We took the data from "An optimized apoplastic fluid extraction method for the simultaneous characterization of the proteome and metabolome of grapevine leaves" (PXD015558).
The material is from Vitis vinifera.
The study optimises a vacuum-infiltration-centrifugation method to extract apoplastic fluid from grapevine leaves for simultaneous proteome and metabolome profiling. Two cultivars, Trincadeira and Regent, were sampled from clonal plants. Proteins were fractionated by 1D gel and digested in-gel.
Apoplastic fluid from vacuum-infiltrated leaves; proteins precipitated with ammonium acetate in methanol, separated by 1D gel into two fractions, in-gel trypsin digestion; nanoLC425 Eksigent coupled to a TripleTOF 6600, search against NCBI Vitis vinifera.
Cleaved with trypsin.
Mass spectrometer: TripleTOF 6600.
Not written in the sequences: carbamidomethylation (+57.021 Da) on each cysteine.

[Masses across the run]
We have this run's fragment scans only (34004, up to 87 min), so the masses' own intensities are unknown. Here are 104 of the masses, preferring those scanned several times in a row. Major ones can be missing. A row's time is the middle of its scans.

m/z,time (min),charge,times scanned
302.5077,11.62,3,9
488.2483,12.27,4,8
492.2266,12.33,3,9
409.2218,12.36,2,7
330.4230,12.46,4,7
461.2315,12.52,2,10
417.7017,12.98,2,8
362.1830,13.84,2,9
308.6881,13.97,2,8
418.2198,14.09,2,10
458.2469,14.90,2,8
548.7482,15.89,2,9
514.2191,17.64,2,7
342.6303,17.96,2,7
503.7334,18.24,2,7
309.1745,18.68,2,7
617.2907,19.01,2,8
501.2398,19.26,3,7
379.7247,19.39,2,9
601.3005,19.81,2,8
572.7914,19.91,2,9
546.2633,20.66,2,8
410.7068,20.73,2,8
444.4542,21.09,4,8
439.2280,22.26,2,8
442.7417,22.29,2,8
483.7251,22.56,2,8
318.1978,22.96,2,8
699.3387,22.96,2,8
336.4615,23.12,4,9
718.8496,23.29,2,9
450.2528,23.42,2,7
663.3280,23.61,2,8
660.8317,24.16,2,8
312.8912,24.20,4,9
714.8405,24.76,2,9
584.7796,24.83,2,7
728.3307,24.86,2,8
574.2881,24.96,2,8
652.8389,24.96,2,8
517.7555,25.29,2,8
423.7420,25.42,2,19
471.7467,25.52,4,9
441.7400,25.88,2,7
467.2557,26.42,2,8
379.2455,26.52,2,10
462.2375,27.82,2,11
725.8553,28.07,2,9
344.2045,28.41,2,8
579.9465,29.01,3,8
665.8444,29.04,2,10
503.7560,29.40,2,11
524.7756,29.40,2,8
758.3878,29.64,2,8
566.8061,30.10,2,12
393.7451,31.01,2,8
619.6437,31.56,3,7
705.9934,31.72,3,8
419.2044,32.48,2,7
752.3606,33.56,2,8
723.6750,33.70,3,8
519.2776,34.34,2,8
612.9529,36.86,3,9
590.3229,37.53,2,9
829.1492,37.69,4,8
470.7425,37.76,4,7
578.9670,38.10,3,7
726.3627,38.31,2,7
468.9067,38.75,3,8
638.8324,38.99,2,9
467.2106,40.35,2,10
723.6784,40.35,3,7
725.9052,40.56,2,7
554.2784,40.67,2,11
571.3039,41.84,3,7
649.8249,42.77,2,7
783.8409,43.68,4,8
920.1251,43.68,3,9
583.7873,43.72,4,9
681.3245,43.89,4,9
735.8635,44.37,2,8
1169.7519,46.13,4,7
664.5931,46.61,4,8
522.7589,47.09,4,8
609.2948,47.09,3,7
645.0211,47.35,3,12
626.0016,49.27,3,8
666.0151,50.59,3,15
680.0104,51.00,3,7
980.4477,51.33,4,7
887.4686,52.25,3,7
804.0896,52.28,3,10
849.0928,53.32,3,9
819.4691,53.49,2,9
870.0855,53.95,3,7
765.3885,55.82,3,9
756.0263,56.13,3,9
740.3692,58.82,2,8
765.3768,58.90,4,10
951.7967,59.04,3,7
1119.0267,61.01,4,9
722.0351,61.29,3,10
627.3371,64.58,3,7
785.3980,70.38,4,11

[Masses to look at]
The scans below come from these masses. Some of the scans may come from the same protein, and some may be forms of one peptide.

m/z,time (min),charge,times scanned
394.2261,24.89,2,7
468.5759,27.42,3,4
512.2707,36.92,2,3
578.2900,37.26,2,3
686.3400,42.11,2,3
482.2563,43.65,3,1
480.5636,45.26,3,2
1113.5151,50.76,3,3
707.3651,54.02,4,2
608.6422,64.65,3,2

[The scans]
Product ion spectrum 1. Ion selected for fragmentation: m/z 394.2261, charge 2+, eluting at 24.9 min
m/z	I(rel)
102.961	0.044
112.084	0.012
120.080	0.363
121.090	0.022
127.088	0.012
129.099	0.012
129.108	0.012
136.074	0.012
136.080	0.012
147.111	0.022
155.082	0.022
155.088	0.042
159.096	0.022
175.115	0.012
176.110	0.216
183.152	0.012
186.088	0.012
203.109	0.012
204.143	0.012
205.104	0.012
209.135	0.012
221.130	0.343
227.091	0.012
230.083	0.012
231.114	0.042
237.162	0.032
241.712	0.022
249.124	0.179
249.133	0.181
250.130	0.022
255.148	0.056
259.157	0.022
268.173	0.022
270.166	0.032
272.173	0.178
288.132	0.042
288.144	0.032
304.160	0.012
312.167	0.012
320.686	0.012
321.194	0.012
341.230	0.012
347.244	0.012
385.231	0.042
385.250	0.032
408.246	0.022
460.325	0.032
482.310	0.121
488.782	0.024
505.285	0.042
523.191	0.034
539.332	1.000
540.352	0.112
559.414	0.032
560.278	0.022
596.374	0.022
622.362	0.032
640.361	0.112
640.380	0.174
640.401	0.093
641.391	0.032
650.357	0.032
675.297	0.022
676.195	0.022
Likeliest peptide: FTGPIPR
ID confidence: 0.99
From: Leucine-rich repeat extensin-like protein 3 (VIT_03s0063g00010, F6HQ84)
Assigned peaks:
* 175.115 = y1
* 272.173 = y2
* 385.250 = y3
* 482.310 = y4
* 539.332 = y5
* 270.166 = y5(2+)
* 640.380 = y6
* 320.686 = y6(2+)
* 249.124 = b2
* 255.148 = y2-NH3
* 622.362 = y6-H2O
* 231.114 = b2-H2O
* 288.132 = b3-H2O
* 221.130 = a2
* 385.231 = parent-H2O(2+)
* 127.088 = internal-GP-CO
* 155.082 = internal-GP
* 112.084 = imm R-NH3
* 120.080 = imm F
* 250.130 = b2+i
* 641.391 = y6+i

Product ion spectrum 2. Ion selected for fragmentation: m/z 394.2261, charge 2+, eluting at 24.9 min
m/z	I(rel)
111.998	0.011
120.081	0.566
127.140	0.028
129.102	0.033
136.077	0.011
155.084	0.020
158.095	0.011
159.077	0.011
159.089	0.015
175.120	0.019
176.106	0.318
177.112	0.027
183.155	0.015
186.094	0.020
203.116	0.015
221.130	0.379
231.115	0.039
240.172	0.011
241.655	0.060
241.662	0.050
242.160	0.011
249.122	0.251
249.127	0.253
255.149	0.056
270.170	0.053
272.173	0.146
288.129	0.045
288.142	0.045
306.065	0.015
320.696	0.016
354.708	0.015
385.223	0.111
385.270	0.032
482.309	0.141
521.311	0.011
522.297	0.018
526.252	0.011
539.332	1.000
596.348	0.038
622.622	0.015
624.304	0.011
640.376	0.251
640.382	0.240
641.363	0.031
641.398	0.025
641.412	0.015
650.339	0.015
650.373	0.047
The same precursor as scan 1 and at about the same time. Shared peaks include scan 1's b2, y1, y2, y4, y5, y5(2+) and y6.
Likeliest peptide: FTGPIPR
ID confidence: 0.99
From: Leucine-rich repeat extensin-like protein 3 (VIT_03s0063g00010, F6HQ84)
Assigned peaks:
* 175.120 = y1
* 272.173 = y2
* 385.270 = y3
* 482.309 = y4
* 241.655 = y4(2+)
* 539.332 = y5
* 270.170 = y5(2+)
* 640.376 = y6
* 320.696 = y6(2+)
* 249.122 = b2
* 158.095 = y1-NH3
* 255.149 = y2-NH3
* 522.297 = y5-NH3
* 231.115 = b2-H2O
* 288.129 = b3-H2O
* 221.130 = a2
* 385.223 = parent-H2O(2+)
* 155.084 = internal-GP
* 159.077 = internal-TG
* 120.081 = imm F
* 242.160 = y4(2+)+i

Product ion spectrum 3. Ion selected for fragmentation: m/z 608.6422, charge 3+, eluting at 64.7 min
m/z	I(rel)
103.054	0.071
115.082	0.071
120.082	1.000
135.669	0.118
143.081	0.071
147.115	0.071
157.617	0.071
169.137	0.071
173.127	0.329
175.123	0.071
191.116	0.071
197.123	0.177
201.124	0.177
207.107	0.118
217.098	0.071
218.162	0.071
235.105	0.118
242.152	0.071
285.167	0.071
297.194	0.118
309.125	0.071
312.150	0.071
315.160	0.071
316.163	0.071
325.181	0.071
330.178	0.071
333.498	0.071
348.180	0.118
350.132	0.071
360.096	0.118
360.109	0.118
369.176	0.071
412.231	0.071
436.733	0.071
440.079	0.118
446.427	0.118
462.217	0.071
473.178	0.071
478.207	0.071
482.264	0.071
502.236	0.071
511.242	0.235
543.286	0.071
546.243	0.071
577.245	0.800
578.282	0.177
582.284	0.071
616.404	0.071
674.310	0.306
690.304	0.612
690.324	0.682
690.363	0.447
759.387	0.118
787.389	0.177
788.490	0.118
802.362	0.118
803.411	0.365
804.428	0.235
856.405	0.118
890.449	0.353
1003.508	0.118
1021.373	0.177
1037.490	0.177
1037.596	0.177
Likeliest peptide: AGPVDAYLFSLIDEDAK
ID confidence: 0.99
From: glucan endo-1,3-beta-D-glucosidase (VIT_09s0070g00310, D7U881)
Assigned peaks:
* 147.115 = y1
* 462.217 = y4
* 577.245 = y5
* 690.324 = y6
* 803.411 = y7
* 890.449 = y8
* 1037.490 = y9
* 325.181 = b4
* 511.242 = b6
* 674.310 = b7
* 787.389 = b8
* 201.124 = y2-NH3
* 315.160 = y3-H2O
* 436.733 = y8-H2O(2+)
* 1003.508 = b10-H2O
* 297.194 = a4
* 197.123 = internal-PV
* 207.107 = internal-AY-CO
* 235.105 = internal-AY
* 312.150 = internal-PVD
* 350.132 = internal-DAY
* 360.096 = internal-DED
* 369.176 = internal-GPVD
* 473.178 = internal-IDED
* 120.082 = imm F
* 804.428 = y7+i

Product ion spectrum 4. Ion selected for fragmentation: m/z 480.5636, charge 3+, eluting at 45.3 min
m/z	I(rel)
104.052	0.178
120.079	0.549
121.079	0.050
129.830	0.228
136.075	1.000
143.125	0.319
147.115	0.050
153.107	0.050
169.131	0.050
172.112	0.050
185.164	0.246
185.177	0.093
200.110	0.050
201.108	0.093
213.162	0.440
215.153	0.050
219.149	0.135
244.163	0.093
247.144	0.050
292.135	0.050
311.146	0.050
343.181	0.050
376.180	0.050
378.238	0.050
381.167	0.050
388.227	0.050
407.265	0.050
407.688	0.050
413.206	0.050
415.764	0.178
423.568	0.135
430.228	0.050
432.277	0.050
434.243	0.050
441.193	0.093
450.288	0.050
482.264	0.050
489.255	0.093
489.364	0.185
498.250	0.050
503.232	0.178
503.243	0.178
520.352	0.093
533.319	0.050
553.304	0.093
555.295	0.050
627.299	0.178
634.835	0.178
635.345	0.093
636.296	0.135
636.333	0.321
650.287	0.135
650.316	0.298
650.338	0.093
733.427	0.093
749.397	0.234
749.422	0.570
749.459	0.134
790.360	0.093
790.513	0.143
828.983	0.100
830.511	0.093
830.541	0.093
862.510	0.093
Likeliest peptide: HWGVFYFDGSPK
ID confidence: 0.99
From: glucan endo-1,3-beta-D-glucosidase (VIT_09s0070g00310, D7U881)
Assigned peaks:
* 147.115 = y1
* 244.163 = y2
* 388.227 = y4
* 503.243 = y5
* 650.316 = y6
* 381.167 = b3
* 627.299 = b5
* 790.360 = b6
* 343.181 = internal-WGV
* 120.079 = imm F
* 136.075 = imm Y

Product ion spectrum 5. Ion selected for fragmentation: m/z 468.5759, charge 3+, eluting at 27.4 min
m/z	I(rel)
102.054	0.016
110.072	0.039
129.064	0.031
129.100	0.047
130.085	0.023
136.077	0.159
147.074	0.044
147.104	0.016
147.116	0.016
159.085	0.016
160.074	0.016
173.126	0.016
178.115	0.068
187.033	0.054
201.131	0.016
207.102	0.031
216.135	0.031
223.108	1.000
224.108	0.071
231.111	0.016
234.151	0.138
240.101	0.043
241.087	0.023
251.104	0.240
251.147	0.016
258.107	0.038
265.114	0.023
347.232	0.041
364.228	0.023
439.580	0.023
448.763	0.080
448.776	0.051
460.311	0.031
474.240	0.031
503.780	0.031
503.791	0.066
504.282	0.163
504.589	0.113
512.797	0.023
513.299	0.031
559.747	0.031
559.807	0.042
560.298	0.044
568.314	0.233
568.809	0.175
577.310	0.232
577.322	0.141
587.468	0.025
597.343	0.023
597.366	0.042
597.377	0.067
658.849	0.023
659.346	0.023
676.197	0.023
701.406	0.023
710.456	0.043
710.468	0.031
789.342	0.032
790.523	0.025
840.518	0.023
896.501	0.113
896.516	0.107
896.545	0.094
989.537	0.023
Likeliest peptide: SYEQGEIHIISK
ID confidence: 0.99
From: F12P19.7 (VitviT2T_005111, A0ABY9BS79)
Assigned peaks:
* 147.116 = y1
* 234.151 = y2
* 347.232 = y3
* 460.311 = y4
* 597.377 = y5
* 710.456 = y6
* 896.516 = y8
* 448.763 = y8(2+)
* 512.797 = y9(2+)
* 577.310 = y10(2+)
* 658.849 = y11(2+)
* 251.104 = b2
* 129.100 = y1-H2O
* 130.085 = y1-NH3
* 216.135 = y2-H2O
* 503.791 = y9-H2O(2+)
* 504.282 = y9-NH3(2+)
* 568.314 = y10-H2O(2+)
* 568.809 = y10-NH3(2+)
* 789.342 = b7-H2O
* 223.108 = a2
* 240.101 = internal-EQ-H2O
* 251.147 = internal-IH
* 258.107 = internal-EQ
* 102.054 = imm E
* 110.072 = imm H
* 136.077 = imm Y
* 224.108 = a2+i
* 659.346 = y11(2+)+i

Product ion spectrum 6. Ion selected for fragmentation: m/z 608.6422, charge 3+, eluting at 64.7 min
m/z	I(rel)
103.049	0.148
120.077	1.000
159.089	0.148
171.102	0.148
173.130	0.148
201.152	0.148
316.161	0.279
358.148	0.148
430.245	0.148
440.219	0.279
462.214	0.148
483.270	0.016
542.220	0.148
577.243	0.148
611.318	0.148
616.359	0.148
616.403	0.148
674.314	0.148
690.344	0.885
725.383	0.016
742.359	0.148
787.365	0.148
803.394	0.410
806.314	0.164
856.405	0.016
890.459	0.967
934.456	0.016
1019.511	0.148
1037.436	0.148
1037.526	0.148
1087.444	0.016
The same precursor as scan 3 and at about the same time. Shared peaks include that scan's b7, y4, y5, y7 and y8.
Likeliest peptide: AGPVDAYLFSLIDEDAK
ID confidence: 0.99
From: glucan endo-1,3-beta-D-glucosidase (VIT_09s0070g00310, D7U881)
Assigned peaks:
* 462.214 = y4
* 577.243 = y5
* 690.344 = y6
* 803.394 = y7
* 890.459 = y8
* 1037.526 = y9
* 440.219 = b5
* 674.314 = b7
* 934.456 = b9
* 316.161 = y3-NH3
* 1019.511 = y9-H2O

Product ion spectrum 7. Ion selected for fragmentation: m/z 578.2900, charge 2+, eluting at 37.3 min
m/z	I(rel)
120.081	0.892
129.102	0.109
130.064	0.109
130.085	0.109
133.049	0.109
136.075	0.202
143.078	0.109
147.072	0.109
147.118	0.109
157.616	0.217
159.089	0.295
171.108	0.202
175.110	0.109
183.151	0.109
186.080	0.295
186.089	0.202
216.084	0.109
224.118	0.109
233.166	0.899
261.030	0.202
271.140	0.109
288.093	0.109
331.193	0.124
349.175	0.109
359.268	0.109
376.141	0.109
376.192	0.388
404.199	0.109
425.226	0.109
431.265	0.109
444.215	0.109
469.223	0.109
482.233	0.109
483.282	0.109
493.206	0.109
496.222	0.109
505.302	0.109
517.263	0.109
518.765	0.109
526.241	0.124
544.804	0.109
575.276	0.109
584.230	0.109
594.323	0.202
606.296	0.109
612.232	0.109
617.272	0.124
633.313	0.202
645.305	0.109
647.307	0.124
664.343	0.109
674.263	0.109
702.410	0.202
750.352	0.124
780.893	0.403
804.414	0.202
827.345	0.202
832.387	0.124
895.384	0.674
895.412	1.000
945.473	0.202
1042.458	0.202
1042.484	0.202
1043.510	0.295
Likeliest peptide: LFDADYGNLK
ID confidence: 0.90
From: glucan endo-1,3-beta-D-glucosidase (VIT_09s0070g00310, D7U881)
Assigned peaks:
* 147.118 = y1
* 431.265 = y4
* 594.323 = y5
* 895.412 = y8
* 1042.484 = y9
* 376.192 = b3
* 129.102 = y1-H2O
* 130.085 = y1-NH3
* 233.166 = a2
* 120.081 = imm F
* 136.075 = imm Y

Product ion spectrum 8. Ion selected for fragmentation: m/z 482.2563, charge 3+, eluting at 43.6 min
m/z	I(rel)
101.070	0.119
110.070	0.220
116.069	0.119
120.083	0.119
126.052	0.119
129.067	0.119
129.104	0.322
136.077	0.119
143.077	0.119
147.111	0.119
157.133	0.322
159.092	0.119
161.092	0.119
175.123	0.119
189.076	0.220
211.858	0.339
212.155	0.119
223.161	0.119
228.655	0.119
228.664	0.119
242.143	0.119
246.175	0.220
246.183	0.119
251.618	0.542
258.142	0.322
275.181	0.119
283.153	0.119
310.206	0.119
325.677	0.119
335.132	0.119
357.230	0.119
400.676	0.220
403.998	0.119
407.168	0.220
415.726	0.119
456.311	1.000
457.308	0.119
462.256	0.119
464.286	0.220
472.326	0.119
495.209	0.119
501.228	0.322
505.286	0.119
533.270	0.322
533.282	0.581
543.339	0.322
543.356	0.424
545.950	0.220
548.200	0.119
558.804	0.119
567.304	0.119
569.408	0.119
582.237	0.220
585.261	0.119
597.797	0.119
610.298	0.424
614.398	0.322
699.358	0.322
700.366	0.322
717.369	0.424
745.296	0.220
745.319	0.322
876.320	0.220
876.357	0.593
Likeliest peptide: TDIHDYMIPIVK
ID confidence: 0.99
From: glucan endo-1,3-beta-D-glucosidase (VIT_09s0070g00310, D7U881)
Assigned peaks:
* 147.111 = y1
* 246.183 = y2
* 456.311 = y4
* 228.664 = y4(2+)
* 569.408 = y5
* 582.237 = b5
* 745.319 = b6
* 876.357 = b7
* 495.209 = b8(2+)
* 129.104 = y1-H2O
* 110.070 = imm H
* 136.077 = imm Y
* 457.308 = y4+i

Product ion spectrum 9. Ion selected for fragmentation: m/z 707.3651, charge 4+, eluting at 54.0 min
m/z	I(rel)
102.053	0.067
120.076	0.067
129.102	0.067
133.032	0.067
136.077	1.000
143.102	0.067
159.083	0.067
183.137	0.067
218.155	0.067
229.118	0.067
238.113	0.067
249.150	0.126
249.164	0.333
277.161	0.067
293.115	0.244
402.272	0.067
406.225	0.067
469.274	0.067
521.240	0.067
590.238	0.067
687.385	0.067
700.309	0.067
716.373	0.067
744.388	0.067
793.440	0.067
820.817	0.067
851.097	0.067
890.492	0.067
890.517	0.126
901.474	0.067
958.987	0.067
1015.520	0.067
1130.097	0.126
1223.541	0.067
Likeliest peptide: YLYELDLSNNKLHGEFPYEVLAAK
ID confidence: 0.90
From: Leucine-rich repeat extensin-like protein 3 (VIT_03s0063g00010, F6HQ84)
Assigned peaks:
* 218.155 = y2
* 402.272 = y4
* 793.440 = y7
* 890.492 = y8
* 958.987 = y17(2+)
* 1015.520 = y18(2+)
* 277.161 = b2
* 129.102 = y1-H2O
* 249.164 = a2
* 229.118 = internal-LD
* 293.115 = internal-YE
* 102.053 = imm E
* 136.077 = imm Y

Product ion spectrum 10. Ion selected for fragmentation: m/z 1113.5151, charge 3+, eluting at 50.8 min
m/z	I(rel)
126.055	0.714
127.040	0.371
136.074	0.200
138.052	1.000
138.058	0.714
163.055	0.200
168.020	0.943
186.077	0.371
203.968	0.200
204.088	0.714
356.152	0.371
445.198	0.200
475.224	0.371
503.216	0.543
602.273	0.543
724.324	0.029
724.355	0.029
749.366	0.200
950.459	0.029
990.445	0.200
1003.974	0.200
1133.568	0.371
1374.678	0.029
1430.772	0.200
Likeliest peptide: not identified

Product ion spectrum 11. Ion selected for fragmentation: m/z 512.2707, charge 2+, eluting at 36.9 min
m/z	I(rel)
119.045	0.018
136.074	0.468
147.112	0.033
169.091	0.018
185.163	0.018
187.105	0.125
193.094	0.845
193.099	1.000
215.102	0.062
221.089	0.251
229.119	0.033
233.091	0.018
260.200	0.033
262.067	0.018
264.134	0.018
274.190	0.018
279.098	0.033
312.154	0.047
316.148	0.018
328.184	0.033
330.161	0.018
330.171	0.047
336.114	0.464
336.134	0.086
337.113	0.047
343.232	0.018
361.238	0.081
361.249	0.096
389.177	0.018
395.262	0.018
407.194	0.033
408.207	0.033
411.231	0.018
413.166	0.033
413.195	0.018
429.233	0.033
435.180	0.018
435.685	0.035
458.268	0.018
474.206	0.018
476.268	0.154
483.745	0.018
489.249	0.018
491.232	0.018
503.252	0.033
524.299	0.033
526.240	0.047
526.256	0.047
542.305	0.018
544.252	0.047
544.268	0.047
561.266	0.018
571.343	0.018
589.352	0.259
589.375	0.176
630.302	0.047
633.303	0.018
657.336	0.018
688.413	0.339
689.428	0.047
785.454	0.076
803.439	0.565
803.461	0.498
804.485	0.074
Likeliest peptide: GYDVIDTIK
ID confidence: 0.99
From: Peroxidase (VitviT2T_027270, A0ABY9DSP1)
Assigned peaks:
* 147.112 = y1
* 260.200 = y2
* 361.249 = y3
* 476.268 = y4
* 589.352 = y5
* 688.413 = y6
* 803.461 = y7
* 483.745 = y8(2+)
* 221.089 = b2
* 336.114 = b3
* 435.180 = b4
* 343.232 = y3-H2O
* 458.268 = y4-H2O
* 571.343 = y5-H2O
* 785.454 = y7-H2O
* 193.099 = a2
* 407.194 = a4
* 503.252 = parent-H2O(2+)
* 187.105 = internal-DV-CO
* 215.102 = internal-DV
* 229.119 = internal-ID
* 279.098 = internal-YD
* 312.154 = internal-IDT-H2O
* 328.184 = internal-DVI
* 330.161 = internal-IDT
* 429.233 = internal-VIDT
* 136.074 = imm Y
* 337.113 = b3+i
* 689.428 = y6+i

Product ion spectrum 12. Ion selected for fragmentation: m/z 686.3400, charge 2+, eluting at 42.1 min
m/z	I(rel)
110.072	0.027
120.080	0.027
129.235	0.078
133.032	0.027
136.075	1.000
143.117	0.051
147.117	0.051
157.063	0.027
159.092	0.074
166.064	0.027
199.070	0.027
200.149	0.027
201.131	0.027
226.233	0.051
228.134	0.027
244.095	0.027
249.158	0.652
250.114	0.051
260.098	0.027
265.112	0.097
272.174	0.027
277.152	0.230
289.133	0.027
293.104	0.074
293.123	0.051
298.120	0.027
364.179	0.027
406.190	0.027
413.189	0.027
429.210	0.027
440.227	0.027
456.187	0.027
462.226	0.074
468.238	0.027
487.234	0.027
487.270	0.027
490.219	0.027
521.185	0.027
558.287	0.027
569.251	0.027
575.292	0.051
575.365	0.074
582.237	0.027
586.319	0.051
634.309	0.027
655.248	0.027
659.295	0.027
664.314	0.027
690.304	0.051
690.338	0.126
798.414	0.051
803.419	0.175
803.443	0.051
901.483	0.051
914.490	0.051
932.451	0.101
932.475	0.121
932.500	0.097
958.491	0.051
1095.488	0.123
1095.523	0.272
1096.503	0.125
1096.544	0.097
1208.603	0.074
Likeliest peptide: YLYELDLSNNK
ID confidence: 0.99
From: Leucine-rich repeat extensin-like protein 3 (VIT_03s0063g00010, F6HQ84)
Assigned peaks:
* 462.226 = y4
* 690.338 = y6
* 803.419 = y7
* 932.475 = y8
* 1095.523 = y9
* 1208.603 = y10
* 277.152 = b2
* 569.251 = b4
* 558.287 = y5-NH3
* 249.158 = a2
* 406.190 = internal-LYE
* 429.210 = internal-LSNN
* 136.075 = imm Y
* 1096.544 = y9+i

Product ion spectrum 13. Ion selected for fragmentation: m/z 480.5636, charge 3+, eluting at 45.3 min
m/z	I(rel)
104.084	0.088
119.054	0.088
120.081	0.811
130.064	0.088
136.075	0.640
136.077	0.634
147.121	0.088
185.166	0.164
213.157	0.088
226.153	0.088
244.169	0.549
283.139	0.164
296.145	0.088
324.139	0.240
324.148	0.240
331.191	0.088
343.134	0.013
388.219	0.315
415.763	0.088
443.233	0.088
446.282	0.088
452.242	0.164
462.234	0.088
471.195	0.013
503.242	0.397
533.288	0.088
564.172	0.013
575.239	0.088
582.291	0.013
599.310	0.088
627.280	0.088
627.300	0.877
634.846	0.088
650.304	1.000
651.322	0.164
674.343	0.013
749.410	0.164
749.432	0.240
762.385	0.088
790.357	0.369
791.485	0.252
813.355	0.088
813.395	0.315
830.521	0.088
Same precursor as scan 4 and at about the same time. Recurring here: that scan's b5, b6, y2, y4, y5 and y6.
Likeliest peptide: HWGVFYFDGSPK
ID confidence: 0.99
From: glucan endo-1,3-beta-D-glucosidase (VIT_09s0070g00310, D7U881)
Assigned peaks:
* 244.169 = y2
* 331.191 = y3
* 388.219 = y4
* 503.242 = y5
* 650.304 = y6
* 813.395 = y7
* 324.148 = b2
* 627.300 = b5
* 790.357 = b6
* 226.153 = y2-H2O
* 462.234 = b4-H2O
* 296.145 = a2
* 599.310 = a5
* 120.081 = imm F
* 136.075 = imm Y

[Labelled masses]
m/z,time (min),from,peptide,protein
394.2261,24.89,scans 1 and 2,FTGPIPR,Leucine-rich repeat extensin-like protein 3 (F6HQ84)
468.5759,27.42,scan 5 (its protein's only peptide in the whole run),SYEQGEIHIISK,F12P19.7 (A0ABY9BS79) (rests on one peptide)
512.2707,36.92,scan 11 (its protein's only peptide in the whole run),GYDVIDTIK,Peroxidase (A0ABY9DSP1) (rests on one peptide)
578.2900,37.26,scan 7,LFDADYGNLK,"glucan endo-1,3-beta-D-glucosidase (D7U881)"
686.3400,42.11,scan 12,YLYELDLSNNK,Leucine-rich repeat extensin-like protein 3 (F6HQ84)
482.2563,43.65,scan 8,TDIHDYMIPIVK,"glucan endo-1,3-beta-D-glucosidase (D7U881)"
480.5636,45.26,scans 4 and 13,HWGVFYFDGSPK,"glucan endo-1,3-beta-D-glucosidase (D7U881)"
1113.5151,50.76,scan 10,unknown,-
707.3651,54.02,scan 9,YLYELDLSNNKLHGEFPYEVLAAK,Leucine-rich repeat extensin-like protein 3 (F6HQ84)
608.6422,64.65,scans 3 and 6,AGPVDAYLFSLIDEDAK,"glucan endo-1,3-beta-D-glucosidase (D7U881)"

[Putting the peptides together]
- Scans 1, 2, 9 and 12: 3 peptides of Leucine-rich repeat extensin-like protein 3 (VIT_03s0063g00010, F6HQ84). These scans cover residues 247-270 and 328-334 of its 507 residues.
- Scans 3, 4, 6, 7, 8 and 13: 4 peptides of glucan endo-1,3-beta-D-glucosidase (VIT_09s0070g00310, D7U881). These scans cover residues 55-64, 178-189, 301-317 and 327-338 of its 483 residues.